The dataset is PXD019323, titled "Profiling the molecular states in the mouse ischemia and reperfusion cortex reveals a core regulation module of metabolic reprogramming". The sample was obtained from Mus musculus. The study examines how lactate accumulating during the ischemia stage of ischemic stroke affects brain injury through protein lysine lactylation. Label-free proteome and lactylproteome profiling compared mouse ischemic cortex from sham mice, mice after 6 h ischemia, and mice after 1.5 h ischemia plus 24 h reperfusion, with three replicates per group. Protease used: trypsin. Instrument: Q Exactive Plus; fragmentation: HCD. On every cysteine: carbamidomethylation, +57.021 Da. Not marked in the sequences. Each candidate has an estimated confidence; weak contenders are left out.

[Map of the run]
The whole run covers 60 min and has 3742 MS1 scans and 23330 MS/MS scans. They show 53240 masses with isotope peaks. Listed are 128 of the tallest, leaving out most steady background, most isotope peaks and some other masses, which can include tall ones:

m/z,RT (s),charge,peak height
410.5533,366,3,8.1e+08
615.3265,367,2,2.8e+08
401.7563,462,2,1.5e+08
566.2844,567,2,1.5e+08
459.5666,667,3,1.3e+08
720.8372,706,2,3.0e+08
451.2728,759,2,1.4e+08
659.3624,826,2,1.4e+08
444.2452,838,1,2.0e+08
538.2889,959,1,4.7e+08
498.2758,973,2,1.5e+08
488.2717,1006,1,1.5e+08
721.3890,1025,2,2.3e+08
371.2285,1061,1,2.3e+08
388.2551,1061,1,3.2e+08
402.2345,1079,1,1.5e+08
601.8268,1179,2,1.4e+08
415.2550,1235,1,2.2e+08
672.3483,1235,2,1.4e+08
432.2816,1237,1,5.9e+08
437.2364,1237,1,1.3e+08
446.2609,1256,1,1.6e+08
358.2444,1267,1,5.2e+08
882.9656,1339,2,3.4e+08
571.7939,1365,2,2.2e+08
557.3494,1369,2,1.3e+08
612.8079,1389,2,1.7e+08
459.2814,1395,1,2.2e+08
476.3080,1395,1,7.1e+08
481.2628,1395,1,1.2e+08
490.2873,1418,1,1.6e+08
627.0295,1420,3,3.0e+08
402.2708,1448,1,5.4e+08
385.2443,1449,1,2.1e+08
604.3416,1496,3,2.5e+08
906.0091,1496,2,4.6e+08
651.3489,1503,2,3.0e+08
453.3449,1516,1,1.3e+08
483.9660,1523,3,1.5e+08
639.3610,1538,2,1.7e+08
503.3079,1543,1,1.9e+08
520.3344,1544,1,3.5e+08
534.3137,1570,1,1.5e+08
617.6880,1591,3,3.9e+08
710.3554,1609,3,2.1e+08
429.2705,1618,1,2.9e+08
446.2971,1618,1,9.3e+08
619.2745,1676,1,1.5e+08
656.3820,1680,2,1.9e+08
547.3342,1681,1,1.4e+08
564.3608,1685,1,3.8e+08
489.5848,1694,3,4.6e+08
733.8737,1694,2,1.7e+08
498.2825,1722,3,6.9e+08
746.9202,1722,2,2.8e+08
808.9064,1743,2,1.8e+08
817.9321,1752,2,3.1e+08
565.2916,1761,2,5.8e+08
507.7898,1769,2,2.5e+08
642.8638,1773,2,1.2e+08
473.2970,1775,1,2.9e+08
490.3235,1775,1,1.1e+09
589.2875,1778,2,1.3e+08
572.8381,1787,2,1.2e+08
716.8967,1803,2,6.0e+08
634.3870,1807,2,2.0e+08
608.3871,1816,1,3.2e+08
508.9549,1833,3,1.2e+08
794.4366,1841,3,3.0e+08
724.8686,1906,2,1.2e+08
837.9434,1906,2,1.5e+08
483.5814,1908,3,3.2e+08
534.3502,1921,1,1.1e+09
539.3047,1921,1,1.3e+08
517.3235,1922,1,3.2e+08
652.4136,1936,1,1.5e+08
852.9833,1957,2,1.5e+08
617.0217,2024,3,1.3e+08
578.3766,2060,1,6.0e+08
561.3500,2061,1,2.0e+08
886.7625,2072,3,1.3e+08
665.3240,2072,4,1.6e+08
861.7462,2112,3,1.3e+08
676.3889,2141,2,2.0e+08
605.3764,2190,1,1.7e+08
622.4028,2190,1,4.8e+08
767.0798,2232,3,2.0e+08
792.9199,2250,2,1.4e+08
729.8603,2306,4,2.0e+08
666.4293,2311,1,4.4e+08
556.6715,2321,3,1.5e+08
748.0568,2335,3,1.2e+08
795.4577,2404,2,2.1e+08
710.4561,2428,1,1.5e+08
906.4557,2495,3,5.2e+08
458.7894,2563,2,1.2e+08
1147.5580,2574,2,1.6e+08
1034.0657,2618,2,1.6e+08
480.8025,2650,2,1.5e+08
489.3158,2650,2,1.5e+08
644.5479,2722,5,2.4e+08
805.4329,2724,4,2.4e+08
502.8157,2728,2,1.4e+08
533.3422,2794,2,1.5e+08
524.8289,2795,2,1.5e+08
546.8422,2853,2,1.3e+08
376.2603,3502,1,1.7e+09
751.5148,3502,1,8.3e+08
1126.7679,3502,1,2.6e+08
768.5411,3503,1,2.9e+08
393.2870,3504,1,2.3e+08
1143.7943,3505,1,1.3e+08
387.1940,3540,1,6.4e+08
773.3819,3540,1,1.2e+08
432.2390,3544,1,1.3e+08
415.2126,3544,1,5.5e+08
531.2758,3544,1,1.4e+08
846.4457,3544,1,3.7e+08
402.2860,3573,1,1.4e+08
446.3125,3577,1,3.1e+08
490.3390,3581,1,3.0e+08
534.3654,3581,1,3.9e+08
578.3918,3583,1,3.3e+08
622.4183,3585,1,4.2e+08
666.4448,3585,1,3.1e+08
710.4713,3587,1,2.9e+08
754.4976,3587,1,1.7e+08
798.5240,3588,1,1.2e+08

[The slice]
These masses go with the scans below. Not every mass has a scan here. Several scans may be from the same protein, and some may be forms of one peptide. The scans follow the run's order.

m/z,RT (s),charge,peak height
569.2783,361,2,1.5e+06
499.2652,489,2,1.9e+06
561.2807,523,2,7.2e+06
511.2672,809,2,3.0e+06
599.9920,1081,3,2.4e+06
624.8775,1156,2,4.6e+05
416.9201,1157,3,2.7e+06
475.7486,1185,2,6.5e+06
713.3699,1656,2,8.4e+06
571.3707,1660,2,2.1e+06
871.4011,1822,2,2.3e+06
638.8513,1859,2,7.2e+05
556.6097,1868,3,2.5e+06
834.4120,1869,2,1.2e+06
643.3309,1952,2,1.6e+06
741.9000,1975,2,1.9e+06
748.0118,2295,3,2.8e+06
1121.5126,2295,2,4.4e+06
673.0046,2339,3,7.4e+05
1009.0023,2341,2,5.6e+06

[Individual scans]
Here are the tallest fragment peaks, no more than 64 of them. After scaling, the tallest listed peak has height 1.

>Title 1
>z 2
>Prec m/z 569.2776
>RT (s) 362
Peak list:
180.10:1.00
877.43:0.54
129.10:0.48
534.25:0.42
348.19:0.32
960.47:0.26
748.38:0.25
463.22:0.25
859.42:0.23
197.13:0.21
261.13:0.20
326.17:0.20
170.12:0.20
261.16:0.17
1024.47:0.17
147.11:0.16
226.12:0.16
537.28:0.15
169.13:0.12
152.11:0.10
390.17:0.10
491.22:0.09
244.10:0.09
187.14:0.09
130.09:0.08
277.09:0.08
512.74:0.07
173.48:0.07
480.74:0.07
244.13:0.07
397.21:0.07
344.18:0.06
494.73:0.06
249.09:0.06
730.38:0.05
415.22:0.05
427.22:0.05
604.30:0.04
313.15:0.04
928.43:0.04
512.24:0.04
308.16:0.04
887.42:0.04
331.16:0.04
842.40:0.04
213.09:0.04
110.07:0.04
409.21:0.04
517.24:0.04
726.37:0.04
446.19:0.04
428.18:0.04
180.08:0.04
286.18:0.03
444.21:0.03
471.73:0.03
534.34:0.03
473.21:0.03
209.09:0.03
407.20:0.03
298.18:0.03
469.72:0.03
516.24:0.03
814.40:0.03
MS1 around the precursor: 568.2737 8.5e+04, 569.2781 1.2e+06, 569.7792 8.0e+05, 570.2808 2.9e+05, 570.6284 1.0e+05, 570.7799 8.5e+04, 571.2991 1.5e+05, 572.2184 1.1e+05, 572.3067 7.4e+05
Peptide candidates:
1. IM(ox)EK(hib)ADSNK, highly likely, 90%
Source protein: Synaptosomal-associated protein 25 (Snap25, P60879)
Ions assigned:
147.11  y1
261.16  y2
348.19  y3
463.22  y4
534.25  y5
748.38  y6
877.43  y7
1024.47  y8
512.74  y8++
261.13  b2
390.17  b3
604.30  b4
129.10  y1-H2O
130.09  y1-NH3
244.13  y2-NH3
331.16  y3-NH3
446.19  y4-NH3
730.38  y6-H2O
859.42  y7-H2O
960.47  y8-CH4SO
197.13  b2-CH4SO
326.17  b3-CH4SO
726.37  b6-CH4SO
537.28  precursor-CH4SO++
249.09  internal M(ox)E-CO
277.09  internal M(ox)E
286.18  internal K(hib)A
344.18  internal EK(hib)
397.21  internal EK(hib)A-H2O
415.22  internal EK(hib)A
473.21  internal M(ox)EK(hib)-H2O
491.22  internal M(ox)EK(hib)

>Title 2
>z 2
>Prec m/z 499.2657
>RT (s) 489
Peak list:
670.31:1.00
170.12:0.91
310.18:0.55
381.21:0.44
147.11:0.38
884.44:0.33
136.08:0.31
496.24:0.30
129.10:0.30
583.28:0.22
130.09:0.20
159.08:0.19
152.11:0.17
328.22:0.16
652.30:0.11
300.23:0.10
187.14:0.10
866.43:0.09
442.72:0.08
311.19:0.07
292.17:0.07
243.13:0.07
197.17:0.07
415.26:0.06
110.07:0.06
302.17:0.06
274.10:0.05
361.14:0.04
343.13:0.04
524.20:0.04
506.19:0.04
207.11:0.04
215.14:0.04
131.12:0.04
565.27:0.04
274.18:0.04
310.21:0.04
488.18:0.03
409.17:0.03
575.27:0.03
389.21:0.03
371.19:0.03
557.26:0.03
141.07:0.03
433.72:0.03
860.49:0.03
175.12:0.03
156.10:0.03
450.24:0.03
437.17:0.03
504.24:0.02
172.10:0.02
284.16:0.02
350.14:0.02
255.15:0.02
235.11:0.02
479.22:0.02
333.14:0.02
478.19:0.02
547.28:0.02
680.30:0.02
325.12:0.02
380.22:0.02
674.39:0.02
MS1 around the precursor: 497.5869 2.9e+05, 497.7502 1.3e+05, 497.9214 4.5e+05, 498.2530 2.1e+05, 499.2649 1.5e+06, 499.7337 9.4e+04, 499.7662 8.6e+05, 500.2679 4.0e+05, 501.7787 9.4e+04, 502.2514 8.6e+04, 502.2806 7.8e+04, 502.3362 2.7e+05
Peptide candidates:
1. LK(hib)SSDAYK, highly likely, 90%
Source protein: Synaptosomal-associated protein 25 (Snap25, P60879)
Ions assigned:
147.11  y1
310.18  y2
381.21  y3
496.24  y4
583.28  y5
670.31  y6
884.44  y7
442.72  y7++
328.22  b2
415.26  b3
129.10  y1-H2O
130.09  y1-NH3
292.17  y2-H2O
565.27  y5-H2O
652.30  y6-H2O
866.43  y7-H2O
433.72  y7-H2O++
310.21  b2-H2O
243.13  b4-NH3++
300.23  a2
207.11  internal AY-CO
235.11  internal AY
274.10  internal SDA
274.18  internal K(hib)S-CO
284.16  internal K(hib)S-H2O
302.17  internal K(hib)S
350.14  internal DAY
361.14  internal SSDA
371.19  internal K(hib)SS-H2O
389.21  internal K(hib)SS
437.17  internal SDAY
504.24  internal K(hib)SSD
136.08  Y immonium

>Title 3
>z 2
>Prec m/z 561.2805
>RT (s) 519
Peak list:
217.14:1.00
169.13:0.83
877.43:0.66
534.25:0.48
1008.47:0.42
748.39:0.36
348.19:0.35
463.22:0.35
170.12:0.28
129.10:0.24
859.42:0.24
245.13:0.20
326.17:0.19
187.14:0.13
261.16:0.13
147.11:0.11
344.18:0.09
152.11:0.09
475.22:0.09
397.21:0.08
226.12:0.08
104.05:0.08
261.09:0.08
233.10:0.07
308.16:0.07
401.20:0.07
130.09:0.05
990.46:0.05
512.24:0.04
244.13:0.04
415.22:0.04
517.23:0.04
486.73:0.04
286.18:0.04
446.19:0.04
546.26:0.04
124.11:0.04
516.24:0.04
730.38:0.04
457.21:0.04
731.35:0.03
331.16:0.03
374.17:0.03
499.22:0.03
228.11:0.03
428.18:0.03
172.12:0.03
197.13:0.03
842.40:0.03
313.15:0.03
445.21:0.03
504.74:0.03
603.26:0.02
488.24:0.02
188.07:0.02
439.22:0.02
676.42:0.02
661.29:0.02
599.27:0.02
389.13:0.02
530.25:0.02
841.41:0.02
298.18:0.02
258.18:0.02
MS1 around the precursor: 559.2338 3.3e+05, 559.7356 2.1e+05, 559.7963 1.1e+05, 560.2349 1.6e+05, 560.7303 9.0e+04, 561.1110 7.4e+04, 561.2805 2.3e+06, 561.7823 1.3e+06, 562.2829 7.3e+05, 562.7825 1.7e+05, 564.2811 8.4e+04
Compared with scan 1, the neutral mass is about 15.99 Da lighter. The peaks in common include that scan's y1, y2, y3, y4, y5, y6 and y7. Shifted by that mass, divided by the ion's charge: scan 1's b2 to 245.13, b3 to 374.17, y8 to 1008.47, y8++ to 504.74.
Peptide candidates:
1. IMEK(hib)ADSNK, highly likely, 90%
Source protein: Synaptosomal-associated protein 25 (Snap25, P60879)
Ions assigned:
147.11  y1
261.16  y2
348.19  y3
463.22  y4
534.25  y5
748.39  y6
877.43  y7
439.22  y7++
1008.47  y8
504.74  y8++
245.13  b2
374.17  b3
129.10  y1-H2O
130.09  y1-NH3
244.13  y2-NH3
331.16  y3-NH3
445.21  y4-H2O
446.19  y4-NH3
516.24  y5-H2O
517.23  y5-NH3
731.35  y6-NH3
859.42  y7-H2O
990.46  y8-H2O
217.14  a2
233.10  internal ME-CO
258.18  internal K(hib)A-CO
261.09  internal ME
286.18  internal K(hib)A
326.17  internal EK(hib)-H2O
344.18  internal EK(hib)
397.21  internal EK(hib)A-H2O
401.20  internal K(hib)AD
415.22  internal EK(hib)A
457.21  internal MEK(hib)-H2O
475.22  internal MEK(hib)
488.24  internal K(hib)ADS
530.25  internal EK(hib)AD
104.05  M immonium

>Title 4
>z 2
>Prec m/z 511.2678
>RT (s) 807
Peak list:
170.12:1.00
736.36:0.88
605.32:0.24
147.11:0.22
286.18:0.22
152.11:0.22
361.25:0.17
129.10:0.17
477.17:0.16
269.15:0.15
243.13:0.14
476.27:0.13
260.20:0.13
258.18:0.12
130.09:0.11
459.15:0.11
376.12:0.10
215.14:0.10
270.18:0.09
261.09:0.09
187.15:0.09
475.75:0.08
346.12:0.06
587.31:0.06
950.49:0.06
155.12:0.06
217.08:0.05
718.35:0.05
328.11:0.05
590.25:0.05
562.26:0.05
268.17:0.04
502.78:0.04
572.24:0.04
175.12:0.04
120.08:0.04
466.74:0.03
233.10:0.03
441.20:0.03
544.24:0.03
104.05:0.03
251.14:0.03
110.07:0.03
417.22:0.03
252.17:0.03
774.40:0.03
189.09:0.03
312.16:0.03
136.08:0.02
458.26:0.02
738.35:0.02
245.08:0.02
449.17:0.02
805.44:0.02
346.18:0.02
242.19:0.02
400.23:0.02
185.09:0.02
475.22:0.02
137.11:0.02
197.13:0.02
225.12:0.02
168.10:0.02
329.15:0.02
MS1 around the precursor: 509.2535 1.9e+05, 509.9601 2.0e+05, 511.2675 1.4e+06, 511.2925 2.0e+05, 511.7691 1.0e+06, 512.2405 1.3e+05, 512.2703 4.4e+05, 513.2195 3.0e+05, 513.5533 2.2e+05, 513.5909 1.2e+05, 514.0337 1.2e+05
Peptide candidates:
1. AK(hib)MEDTLK, highly likely, 90%
Source protein: Glycine--tRNA ligase (Gars1, Q9CZD3)
Ions assigned:
147.11  y1
260.20  y2
361.25  y3
476.27  y4
605.32  y5
736.36  y6
950.49  y7
475.75  y7++
286.18  b2
417.22  b3
129.10  y1-H2O
130.09  y1-NH3
242.19  y2-H2O
458.26  y4-H2O
587.31  y5-H2O
718.35  y6-H2O
466.74  y7-H2O++
268.17  b2-H2O
269.15  b2-NH3
258.18  a2
187.15  internal TL-CO
189.09  internal DT-CO
197.13  internal TL-H2O
215.14  internal TL
217.08  internal DT
233.10  internal ME-CO
245.08  internal ED
261.09  internal ME
328.11  internal EDT-H2O
346.12  internal EDT
346.18  internal K(hib)M
376.12  internal MED
475.22  internal K(hib)ME
477.17  internal MEDT
590.25  internal K(hib)MED
104.05  M immonium

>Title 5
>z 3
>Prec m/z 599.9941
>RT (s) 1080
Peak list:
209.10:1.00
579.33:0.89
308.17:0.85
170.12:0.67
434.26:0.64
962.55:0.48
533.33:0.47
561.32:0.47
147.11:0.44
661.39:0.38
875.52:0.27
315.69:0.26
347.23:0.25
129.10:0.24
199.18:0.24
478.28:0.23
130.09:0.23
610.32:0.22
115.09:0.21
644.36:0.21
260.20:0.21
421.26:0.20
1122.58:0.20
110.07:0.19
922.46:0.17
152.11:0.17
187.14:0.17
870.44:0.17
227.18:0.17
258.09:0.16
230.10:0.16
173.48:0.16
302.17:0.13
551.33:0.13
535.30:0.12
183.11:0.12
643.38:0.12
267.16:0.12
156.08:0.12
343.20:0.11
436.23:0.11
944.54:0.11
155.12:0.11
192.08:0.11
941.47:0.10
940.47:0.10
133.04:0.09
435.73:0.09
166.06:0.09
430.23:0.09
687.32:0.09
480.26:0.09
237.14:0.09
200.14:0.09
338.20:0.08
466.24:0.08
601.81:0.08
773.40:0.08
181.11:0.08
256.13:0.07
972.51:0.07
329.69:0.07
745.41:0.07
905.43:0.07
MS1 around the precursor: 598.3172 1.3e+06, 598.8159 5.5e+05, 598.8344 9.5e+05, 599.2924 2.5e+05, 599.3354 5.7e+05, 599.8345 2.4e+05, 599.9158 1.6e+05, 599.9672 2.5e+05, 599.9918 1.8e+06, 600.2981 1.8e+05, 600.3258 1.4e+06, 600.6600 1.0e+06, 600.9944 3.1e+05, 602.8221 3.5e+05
Peptide candidates:
1. AHVIGTPCSK(hib)QVSSLK, highly likely, 90%
Source protein: Oligodendrocyte-myelin glycoprotein (Omg, Q63912)
Ions assigned:
147.11  y1
260.20  y2
347.23  y3
434.26  y4
533.33  y5
661.39  y6
875.52  y7
962.55  y8
1122.58  y9
610.32  y10++
209.10  b2
308.17  b3
421.26  b4
478.28  b5
579.33  b6
129.10  y1-H2O
130.09  y1-NH3
643.38  y6-H2O
644.36  y6-NH3
944.54  y8-H2O
601.81  y10-NH3++
561.32  b6-H2O
329.69  b7-H2O++
905.43  b9-H2O
181.11  a2
551.33  a6
230.10  internal PC-CO
237.14  internal HV
256.13  internal GTP
258.09  internal PC
302.17  internal SK(hib)
343.20  internal K(hib)Q
430.23  internal SK(hib)Q
687.32  internal PCSK(hib)Q
110.07  H immonium
133.04  C(cam) immonium

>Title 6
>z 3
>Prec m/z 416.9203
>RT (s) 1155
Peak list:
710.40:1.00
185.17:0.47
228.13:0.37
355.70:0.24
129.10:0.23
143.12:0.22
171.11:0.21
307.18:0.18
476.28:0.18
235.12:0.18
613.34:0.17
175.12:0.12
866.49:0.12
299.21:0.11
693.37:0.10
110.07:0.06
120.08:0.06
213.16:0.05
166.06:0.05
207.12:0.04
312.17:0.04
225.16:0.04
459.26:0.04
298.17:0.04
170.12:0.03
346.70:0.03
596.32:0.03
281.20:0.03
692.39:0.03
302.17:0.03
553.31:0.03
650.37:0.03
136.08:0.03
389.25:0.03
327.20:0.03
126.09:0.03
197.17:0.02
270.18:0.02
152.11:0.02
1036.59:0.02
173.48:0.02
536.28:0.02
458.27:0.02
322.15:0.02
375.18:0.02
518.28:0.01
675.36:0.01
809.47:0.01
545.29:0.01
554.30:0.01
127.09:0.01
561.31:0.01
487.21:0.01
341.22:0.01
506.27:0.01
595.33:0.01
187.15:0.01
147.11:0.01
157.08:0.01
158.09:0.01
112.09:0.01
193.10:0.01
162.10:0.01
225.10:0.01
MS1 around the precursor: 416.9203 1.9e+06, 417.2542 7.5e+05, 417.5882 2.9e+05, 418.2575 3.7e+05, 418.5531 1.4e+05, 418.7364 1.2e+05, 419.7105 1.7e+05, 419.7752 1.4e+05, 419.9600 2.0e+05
Peptide candidates:
1. VIGLGVPHSK(hib)R, highly likely, 90%
Source protein: Mitochondrial outer membrane protein SLC25A46 (Slc25a46, Q9CQS4)
Ions assigned:
175.12  y1
389.25  y2
476.28  y3
613.34  y4
307.18  y4++
710.40  y5
355.70  y5++
809.47  y6
866.49  y7
1036.59  y9
213.16  b2
270.18  b3
158.09  y1-NH3
458.27  y3-H2O
459.26  y3-NH3
595.33  y4-H2O
596.32  y4-NH3
298.17  y4-H2O++
692.39  y5-H2O
693.37  y5-NH3
346.70  y5-H2O++
185.17  a2
143.12  internal IG-CO
171.11  internal IG
207.12  internal PH-CO
225.10  internal HS
228.13  internal GLG
235.12  internal PH
302.17  internal SK(hib)
322.15  internal PHS
327.20  internal GLGV
341.22  internal IGLG
536.28  internal PHSK(hib)
110.07  H immonium
112.09  R-NH3 immonium

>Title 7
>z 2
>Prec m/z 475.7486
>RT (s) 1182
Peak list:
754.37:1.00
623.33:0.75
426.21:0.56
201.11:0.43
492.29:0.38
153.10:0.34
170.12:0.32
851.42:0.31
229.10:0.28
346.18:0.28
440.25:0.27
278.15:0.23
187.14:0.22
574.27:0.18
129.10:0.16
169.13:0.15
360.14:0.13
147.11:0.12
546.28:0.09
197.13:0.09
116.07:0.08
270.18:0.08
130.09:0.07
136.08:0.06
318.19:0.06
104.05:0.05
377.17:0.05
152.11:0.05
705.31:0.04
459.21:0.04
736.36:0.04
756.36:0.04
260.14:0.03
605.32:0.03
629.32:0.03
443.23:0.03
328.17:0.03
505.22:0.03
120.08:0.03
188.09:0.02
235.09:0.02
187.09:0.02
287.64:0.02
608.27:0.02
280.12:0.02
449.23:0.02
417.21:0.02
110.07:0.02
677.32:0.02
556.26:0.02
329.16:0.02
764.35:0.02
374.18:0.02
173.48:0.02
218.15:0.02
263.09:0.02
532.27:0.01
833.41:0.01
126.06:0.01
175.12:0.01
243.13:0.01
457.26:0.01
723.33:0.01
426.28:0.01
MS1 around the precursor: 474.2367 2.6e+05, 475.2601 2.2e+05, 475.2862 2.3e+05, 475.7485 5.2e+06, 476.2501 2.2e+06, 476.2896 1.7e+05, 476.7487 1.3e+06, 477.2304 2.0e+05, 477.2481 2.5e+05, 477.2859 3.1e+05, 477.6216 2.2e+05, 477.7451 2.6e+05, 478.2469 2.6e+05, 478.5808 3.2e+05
Peptide candidates:
1. VPMMK(hib)MK, highly likely, 90%
Source protein: Serine (or cysteine) peptidase inhibitor, clade A, member 3K (Serpina3k, A0A0R4J0I1) (or a close relative)
Ions assigned:
147.11  y1
278.15  y2
492.29  y3
623.33  y4
754.37  y5
851.42  y6
426.21  y6++
197.13  b2
328.17  b3
459.21  b4
129.10  y1-H2O
130.09  y1-NH3
260.14  y2-H2O
605.32  y4-H2O
169.13  a2
201.11  internal PM-CO
229.10  internal PM
235.09  internal MM-CO
263.09  internal MM
318.19  internal MK(hib)-CO
346.18  internal MK(hib)
360.14  internal PMM
574.27  internal PMMK(hib)
608.27  internal MMK(hib)M
705.31  internal PMMK(hib)M
104.05  M immonium

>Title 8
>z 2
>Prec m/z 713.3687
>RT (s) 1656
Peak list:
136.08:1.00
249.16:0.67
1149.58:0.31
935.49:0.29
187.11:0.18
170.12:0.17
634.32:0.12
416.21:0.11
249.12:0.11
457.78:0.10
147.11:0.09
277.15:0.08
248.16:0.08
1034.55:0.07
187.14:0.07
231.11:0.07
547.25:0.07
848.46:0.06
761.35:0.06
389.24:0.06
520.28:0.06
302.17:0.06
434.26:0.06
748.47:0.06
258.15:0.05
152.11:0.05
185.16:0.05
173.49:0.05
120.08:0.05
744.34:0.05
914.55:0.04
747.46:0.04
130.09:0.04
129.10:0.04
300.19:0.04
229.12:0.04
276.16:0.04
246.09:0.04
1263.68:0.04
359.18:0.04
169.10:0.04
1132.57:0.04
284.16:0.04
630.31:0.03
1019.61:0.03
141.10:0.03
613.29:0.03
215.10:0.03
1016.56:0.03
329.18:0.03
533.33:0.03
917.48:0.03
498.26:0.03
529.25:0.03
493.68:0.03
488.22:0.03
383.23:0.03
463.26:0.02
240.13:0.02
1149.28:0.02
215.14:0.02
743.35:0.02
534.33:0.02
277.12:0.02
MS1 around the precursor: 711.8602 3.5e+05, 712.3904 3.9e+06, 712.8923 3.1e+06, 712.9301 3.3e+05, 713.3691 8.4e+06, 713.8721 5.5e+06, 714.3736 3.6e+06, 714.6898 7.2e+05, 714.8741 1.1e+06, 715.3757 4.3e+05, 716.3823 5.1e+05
Peptide candidates:
1. YLDVSK(hib)NMLEK, highly likely, 90%
Source protein: Oligodendrocyte-myelin glycoprotein (Omg, Q63912)
Ions assigned:
147.11  y1
276.16  y2
389.24  y3
520.28  y4
634.32  y5
848.46  y6
935.49  y7
1034.55  y8
1149.58  y9
277.15  b2
129.10  y1-H2O
130.09  y1-NH3
258.15  y2-H2O
416.21  y6-NH3++
917.48  y7-H2O
1132.57  b9-H2O
249.16  a2
169.10  internal VS-H2O
187.11  internal VS
215.10  internal DV
229.12  internal LD
246.09  internal NM
284.16  internal SK(hib)-H2O
302.17  internal SK(hib)
329.18  internal K(hib)N
359.18  internal NML
488.22  internal NMLE
547.25  internal SK(hib)NM
136.08  Y immonium

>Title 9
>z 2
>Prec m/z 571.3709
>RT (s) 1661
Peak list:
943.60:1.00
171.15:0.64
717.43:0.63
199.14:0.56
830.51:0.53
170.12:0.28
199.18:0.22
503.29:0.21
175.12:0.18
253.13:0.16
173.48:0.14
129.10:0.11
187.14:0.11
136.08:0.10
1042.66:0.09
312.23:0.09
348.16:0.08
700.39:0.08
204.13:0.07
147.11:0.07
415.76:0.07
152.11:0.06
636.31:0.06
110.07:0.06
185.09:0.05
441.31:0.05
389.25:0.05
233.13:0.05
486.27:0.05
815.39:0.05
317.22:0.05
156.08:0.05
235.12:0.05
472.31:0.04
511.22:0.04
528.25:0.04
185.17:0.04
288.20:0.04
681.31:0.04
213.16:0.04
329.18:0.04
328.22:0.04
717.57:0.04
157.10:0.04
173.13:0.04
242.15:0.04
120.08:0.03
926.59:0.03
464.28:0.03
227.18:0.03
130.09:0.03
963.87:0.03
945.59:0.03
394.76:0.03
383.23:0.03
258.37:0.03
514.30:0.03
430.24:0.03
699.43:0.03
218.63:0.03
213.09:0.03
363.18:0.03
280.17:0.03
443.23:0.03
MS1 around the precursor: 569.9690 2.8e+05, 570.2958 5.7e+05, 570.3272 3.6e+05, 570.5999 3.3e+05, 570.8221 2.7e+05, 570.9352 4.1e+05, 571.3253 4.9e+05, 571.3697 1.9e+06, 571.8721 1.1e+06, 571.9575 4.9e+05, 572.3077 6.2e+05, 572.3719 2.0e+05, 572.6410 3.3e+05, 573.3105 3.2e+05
Peptide candidates:
1. VVLIK(hib)NTLR, highly likely, 90%
Source protein: Oligodendrocyte-myelin glycoprotein (Omg, Q63912)
Ions assigned:
175.12  y1
288.20  y2
389.25  y3
503.29  y4
717.43  y5
830.51  y6
415.76  y6++
943.60  y7
472.31  y7++
1042.66  y8
199.14  b2
312.23  b3
486.27  y4-NH3
171.15  a2
185.17  internal VL-CO
199.18  internal LI-CO
213.16  internal VL
227.18  internal LI
328.22  internal IK(hib)
329.18  internal K(hib)N
441.31  internal LIK(hib)

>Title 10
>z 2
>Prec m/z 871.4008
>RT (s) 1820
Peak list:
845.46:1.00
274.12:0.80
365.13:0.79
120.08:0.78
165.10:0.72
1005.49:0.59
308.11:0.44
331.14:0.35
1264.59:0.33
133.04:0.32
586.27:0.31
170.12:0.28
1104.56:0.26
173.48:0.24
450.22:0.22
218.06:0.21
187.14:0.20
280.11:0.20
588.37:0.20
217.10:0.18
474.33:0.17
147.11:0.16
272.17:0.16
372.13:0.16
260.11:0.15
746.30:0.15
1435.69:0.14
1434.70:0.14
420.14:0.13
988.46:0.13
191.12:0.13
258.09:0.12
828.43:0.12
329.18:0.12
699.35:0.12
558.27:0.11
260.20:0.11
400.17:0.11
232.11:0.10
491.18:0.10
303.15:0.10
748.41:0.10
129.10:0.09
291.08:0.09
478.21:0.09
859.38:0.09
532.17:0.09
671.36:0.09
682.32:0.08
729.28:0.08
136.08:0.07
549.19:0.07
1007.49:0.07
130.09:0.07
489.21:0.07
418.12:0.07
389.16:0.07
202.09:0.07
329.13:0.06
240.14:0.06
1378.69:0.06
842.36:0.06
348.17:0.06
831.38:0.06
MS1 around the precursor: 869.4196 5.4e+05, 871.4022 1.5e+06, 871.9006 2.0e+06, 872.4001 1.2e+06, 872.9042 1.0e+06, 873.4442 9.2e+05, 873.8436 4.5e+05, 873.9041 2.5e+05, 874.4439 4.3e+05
Peptide candidates:
1. FCGLCVCPCNK(hib)LK, highly likely, 90%
Source protein: Synaptosomal-associated protein 25 (Snap25, P60879)
Ions assigned:
147.11  y1
260.20  y2
474.33  y3
588.37  y4
748.41  y5
845.46  y6
1005.49  y7
1104.56  y8
1264.59  y9
1434.70  y11
308.11  b2
365.13  b3
478.21  b4
129.10  y1-H2O
130.09  y1-NH3
828.43  y6-NH3
988.46  y7-NH3
280.11  a2
450.22  a4
218.06  internal CG
232.11  internal CV-CO
258.09  internal CP
260.11  internal CV
329.18  internal NK(hib)
331.14  internal CGL
372.13  internal PCN
418.12  internal CPC
420.14  internal CVC
489.21  internal CNK(hib)
491.18  internal CGLC
532.17  internal CPCN
586.27  internal PCNK(hib)
699.35  internal PCNK(hib)L
120.08  F immonium
133.04  C(cam) immonium
1435.69  y11 13C

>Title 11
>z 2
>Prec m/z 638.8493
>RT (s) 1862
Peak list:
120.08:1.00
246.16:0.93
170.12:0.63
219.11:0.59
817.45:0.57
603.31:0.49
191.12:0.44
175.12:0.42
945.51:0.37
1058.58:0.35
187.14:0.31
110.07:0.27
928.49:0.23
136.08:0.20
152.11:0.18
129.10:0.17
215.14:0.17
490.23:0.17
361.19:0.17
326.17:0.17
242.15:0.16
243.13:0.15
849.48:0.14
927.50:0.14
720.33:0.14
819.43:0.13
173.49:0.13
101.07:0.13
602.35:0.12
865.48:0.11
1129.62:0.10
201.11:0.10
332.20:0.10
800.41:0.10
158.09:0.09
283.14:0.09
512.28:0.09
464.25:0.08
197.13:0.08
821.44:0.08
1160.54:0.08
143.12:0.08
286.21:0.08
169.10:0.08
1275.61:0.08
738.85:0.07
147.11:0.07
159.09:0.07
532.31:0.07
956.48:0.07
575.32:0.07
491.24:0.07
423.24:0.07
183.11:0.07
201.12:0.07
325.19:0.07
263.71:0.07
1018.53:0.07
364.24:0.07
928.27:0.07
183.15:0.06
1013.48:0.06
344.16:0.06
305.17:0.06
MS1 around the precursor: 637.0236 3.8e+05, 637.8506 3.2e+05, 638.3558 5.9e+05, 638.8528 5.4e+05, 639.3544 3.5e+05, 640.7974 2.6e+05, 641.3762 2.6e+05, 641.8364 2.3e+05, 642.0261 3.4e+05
Peptide candidates:
1. FALQK(hib)LEDAR, highly likely, 90%
Source protein: RNA polymerase II-associated protein 3 (Rpap3, Q9D706)
Ions assigned:
175.12  y1
246.16  y2
361.19  y3
490.23  y4
603.31  y5
817.45  y6
945.51  y7
1058.58  y8
1129.62  y9
219.11  b2
332.20  b3
158.09  y1-NH3
344.16  y3-NH3
800.41  y6-NH3
927.50  y7-H2O
928.49  y7-NH3
464.25  y7-H2O++
201.11  b2-H2O
191.12  a2
215.14  internal LE-CO
242.15  internal LQ
243.13  internal LE
101.07  Q immonium
120.08  F immonium

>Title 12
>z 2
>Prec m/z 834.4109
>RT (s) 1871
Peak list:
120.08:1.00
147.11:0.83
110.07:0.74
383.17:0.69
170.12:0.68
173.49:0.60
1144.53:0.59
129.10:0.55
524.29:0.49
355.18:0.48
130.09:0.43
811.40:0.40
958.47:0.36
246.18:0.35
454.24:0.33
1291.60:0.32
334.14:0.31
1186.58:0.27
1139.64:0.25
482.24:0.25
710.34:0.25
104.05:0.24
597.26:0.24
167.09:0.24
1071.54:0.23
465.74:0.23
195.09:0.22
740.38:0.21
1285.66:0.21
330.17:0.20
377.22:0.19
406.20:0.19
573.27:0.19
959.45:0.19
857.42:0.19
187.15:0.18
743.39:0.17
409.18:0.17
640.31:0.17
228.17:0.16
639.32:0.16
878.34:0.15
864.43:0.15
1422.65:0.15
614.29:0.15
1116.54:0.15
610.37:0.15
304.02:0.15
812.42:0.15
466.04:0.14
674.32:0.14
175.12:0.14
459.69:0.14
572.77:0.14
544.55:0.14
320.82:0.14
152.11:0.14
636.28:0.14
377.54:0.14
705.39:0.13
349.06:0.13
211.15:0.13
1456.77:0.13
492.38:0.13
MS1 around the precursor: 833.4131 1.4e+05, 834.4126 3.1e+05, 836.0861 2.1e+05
Peptide candidates:
1. TSGHVDK(hib)FADFMVK, highly likely, 90%
Source protein: Glycine--tRNA ligase (Gars1, Q9CZD3)
Ions assigned:
147.11  y1
246.18  y2
377.22  y3
524.29  y4
639.32  y5
710.34  y6
857.42  y7
1071.54  y8
1186.58  y9
1285.66  y10
740.38  y12++
383.17  b4
482.24  b5
597.26  b6
811.40  b7
406.20  b7++
958.47  b8
1144.53  b10
572.77  b10++
1291.60  b11
1422.65  b12
129.10  y1-H2O
130.09  y1-NH3
228.17  y2-H2O
355.18  a4
1116.54  a10
167.09  internal GH-CO
195.09  internal GH
334.14  internal FAD
104.05  M immonium
110.07  H immonium
120.08  F immonium
573.27  b10++ 13C

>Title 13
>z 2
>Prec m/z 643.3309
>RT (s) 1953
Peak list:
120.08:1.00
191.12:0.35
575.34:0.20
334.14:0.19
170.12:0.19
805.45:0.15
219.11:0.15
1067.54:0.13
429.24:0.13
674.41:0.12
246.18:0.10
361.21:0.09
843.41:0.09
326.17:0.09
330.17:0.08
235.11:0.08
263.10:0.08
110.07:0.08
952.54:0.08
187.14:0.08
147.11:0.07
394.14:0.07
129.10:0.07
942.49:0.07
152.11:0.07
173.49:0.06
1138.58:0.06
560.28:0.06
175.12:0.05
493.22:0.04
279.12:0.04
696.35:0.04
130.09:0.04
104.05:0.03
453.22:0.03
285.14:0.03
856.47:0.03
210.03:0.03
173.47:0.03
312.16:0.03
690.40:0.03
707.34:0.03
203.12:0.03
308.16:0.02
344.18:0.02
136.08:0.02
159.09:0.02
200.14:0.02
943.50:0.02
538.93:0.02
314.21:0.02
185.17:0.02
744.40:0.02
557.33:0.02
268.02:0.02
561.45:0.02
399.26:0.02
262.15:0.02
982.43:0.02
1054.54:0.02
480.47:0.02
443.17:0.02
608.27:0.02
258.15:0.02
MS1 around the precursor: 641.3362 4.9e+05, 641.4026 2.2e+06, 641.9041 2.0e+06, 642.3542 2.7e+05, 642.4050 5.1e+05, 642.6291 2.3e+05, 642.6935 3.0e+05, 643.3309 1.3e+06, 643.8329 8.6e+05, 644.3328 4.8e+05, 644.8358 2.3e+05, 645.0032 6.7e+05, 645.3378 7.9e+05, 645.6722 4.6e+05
Peptide candidates:
1. FADFMVK(hib)DVK, highly likely, 90%
Source protein: Glycine--tRNA ligase (Gars1, Q9CZD3)
Ions assigned:
147.11  y1
246.18  y2
361.21  y3
575.34  y4
674.41  y5
805.45  y6
1067.54  y8
1138.58  y9
219.11  b2
334.14  b3
129.10  y1-H2O
130.09  y1-NH3
344.18  y3-NH3
557.33  y4-H2O
191.12  a2
235.11  internal DF-CO
263.10  internal DF
279.12  internal FM
314.21  internal VK(hib)
330.17  internal K(hib)D
394.14  internal DFM
429.24  internal VK(hib)D
493.22  internal DFMV
560.28  internal MVK(hib)D
104.05  M immonium
120.08  F immonium

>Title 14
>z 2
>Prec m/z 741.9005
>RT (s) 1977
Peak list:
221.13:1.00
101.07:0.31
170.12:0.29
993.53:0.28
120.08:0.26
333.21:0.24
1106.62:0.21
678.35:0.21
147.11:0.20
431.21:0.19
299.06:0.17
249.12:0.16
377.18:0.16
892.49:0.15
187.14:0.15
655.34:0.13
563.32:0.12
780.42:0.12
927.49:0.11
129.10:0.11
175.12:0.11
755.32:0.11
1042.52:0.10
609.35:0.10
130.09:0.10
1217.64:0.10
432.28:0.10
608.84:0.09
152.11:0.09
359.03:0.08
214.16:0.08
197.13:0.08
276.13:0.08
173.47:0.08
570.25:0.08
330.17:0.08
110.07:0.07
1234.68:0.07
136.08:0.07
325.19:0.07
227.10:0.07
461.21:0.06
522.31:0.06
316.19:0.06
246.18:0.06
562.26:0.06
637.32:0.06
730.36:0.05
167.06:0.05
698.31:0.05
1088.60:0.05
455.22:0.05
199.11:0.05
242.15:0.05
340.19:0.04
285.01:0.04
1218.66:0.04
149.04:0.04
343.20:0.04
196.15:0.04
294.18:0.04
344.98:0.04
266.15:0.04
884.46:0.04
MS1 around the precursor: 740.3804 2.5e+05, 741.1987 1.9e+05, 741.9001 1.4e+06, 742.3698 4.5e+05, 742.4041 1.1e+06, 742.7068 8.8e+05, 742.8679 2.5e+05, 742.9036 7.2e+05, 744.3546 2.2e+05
Peptide candidates:
1. TFQLTK(hib)DMVSVK, highly likely, 90%
Source protein: Glycine--tRNA ligase (Gars1, Q9CZD3)
Ions assigned:
147.11  y1
246.18  y2
333.21  y3
432.28  y4
563.32  y5
678.35  y6
892.49  y7
993.53  y8
1106.62  y9
1234.68  y10
249.12  b2
377.18  b3
129.10  y1-H2O
130.09  y1-NH3
316.19  y3-NH3
1088.60  y9-H2O
1217.64  y10-NH3
608.84  y10-H2O++
221.13  a2
214.16  internal QL-CO
242.15  internal QL
276.13  internal FQ
325.19  internal QLT-H2O
330.17  internal K(hib)D
343.20  internal QLT
431.21  internal TK(hib)D
461.21  internal K(hib)DM
562.26  internal TK(hib)DM
101.07  Q immonium
120.08  F immonium
609.35  y10-H2O++ 13C

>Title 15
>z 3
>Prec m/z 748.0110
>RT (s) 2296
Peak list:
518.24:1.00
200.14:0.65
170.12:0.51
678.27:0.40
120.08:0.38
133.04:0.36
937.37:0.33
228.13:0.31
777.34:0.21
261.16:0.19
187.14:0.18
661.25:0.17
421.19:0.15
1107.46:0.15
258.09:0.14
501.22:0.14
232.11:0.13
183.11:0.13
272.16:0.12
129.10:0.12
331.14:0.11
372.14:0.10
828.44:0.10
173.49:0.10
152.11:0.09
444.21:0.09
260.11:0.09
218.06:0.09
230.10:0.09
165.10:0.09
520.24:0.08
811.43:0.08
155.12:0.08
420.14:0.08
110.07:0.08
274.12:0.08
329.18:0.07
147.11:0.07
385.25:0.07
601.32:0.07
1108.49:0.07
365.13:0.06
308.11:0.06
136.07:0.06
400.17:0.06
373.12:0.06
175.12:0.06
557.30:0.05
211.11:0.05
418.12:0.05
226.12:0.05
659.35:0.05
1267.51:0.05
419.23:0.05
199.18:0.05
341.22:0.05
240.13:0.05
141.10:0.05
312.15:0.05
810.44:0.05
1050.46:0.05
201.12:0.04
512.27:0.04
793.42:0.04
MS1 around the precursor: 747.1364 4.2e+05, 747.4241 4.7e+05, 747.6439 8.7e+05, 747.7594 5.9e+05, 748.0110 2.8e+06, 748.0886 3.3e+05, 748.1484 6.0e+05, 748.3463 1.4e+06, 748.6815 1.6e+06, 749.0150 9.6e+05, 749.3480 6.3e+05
Peptide candidates:
1. NLTDLGK(hib)FCGLCVCPCNK, highly likely, 90%
Source protein: Synaptosomal-associated protein 25 (Snap25, P60879)
Ions assigned:
147.11  y1
261.16  y2
421.19  y3
518.24  y4
678.27  y5
777.34  y6
937.37  y7
1050.46  y8
1107.46  y9
1267.51  y10
228.13  b2
329.18  b3
444.21  b4
557.30  b5
828.44  b7
129.10  y1-H2O
501.22  y4-NH3
661.25  y5-NH3
211.11  b2-NH3
312.15  b3-NH3
810.44  b7-H2O
811.43  b7-NH3
200.14  a2
218.06  internal CG
230.10  internal CP-CO
232.11  internal CV-CO
258.09  internal CP
260.11  internal CV
272.16  internal GK(hib)
308.11  internal FC
331.14  internal CGL
365.13  internal FCG
372.14  internal PCN
385.25  internal LGK(hib)
418.12  internal CPC
419.23  internal GK(hib)F
420.14  internal CVC
120.08  F immonium
133.04  C(cam) immonium

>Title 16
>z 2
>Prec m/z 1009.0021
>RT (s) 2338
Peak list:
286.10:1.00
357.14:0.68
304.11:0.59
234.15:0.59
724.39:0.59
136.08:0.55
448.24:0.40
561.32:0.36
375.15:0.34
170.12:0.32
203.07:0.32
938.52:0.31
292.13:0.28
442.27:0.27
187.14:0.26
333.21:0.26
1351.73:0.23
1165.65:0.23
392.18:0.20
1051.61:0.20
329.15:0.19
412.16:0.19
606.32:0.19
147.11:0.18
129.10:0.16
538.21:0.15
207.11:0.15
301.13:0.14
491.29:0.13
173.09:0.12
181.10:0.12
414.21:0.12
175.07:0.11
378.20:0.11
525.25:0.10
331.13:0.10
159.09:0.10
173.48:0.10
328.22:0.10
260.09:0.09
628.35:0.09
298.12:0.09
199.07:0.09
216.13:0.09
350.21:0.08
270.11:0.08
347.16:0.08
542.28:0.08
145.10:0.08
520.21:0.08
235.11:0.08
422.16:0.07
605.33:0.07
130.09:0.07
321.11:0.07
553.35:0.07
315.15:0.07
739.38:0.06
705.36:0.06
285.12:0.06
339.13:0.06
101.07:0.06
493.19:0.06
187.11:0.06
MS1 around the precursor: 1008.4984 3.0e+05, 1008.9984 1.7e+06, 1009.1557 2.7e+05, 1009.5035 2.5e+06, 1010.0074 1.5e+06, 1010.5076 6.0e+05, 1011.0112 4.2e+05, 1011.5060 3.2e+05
Peptide candidates:
1. SDTAYQWNLK(hib)YLDVSK, highly likely, 90%
Source protein: Oligodendrocyte-myelin glycoprotein (Omg, Q63912)
Ions assigned:
147.11  y1
234.15  y2
333.21  y3
448.24  y4
561.32  y5
724.39  y6
938.52  y7
1051.61  y8
1165.65  y9
1351.73  y10
203.07  b2
304.11  b3
375.15  b4
538.21  b5
129.10  y1-H2O
130.09  y1-NH3
216.13  y2-H2O
286.10  b3-H2O
357.14  b4-H2O
520.21  b5-H2O
175.07  a2
347.16  a4
145.10  internal TA-CO
173.09  internal TA
187.11  internal VS
207.11  internal AY-CO
235.11  internal AY
292.13  internal YQ
301.13  internal WN
315.15  internal QW
328.22  internal LK(hib)
350.21  internal K(hib)Y-CO
378.20  internal K(hib)Y
392.18  internal YLD
414.21  internal WNL
442.27  internal NLK(hib)
542.28  internal QWNL
605.33  internal NLK(hib)Y
606.32  internal K(hib)YLD
628.35  internal WNLK(hib)
101.07  Q immonium
136.08  Y immonium
159.09  W immonium

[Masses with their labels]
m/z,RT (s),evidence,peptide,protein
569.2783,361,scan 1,IM(ox)EK(hib)ADSNK,Snap25
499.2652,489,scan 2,LK(hib)SSDAYK,Snap25
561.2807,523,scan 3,IMEK(hib)ADSNK,Snap25
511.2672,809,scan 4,AK(hib)MEDTLK,Gars1
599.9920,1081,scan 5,AHVIGTPCSK(hib)QVSSLK,Omg
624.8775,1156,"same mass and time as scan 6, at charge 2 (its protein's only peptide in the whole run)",VIGLGVPHSK(hib)R,Slc25a46 (rests on one peptide)
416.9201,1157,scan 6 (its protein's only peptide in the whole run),VIGLGVPHSK(hib)R,Slc25a46 (rests on one peptide)
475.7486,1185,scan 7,VPMMK(hib)MK,Serpina3k (or a close relative)
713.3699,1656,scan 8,YLDVSK(hib)NMLEK,Omg
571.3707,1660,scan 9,VVLIK(hib)NTLR,Omg
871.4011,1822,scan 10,FCGLCVCPCNK(hib)LK,Snap25
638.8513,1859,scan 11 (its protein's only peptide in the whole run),FALQK(hib)LEDAR,Rpap3 (rests on one peptide)
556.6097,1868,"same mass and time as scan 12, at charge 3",TSGHVDK(hib)FADFMVK,Gars1
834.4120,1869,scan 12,TSGHVDK(hib)FADFMVK,Gars1
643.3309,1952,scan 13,FADFMVK(hib)DVK,Gars1
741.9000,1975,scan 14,TFQLTK(hib)DMVSVK,Gars1
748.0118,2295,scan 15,NLTDLGK(hib)FCGLCVCPCNK,Snap25
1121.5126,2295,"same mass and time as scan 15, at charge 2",NLTDLGK(hib)FCGLCVCPCNK,Snap25
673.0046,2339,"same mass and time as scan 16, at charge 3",SDTAYQWNLK(hib)YLDVSK,Omg
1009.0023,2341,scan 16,SDTAYQWNLK(hib)YLDVSK,Omg

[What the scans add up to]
- Scans 1, 2, 3, 10 and 15: 4 peptides of Synaptosomal-associated protein 25 (Snap25, P60879). These scans cover residues 77-102 and 181-189 of its 206 residues.
- Scans 4, 12, 13 and 14: 4 peptides of Glycine--tRNA ligase (Gars1, Q9CZD3). These scans cover residues 112-119, 181-197 and 538-549 of its 729 residues.
- Scans 5, 8, 9 and 16: 4 peptides of Oligodendrocyte-myelin glycoprotein (Omg, Q63912). These scans cover residues 117-146 and 247-262 of its 440 residues.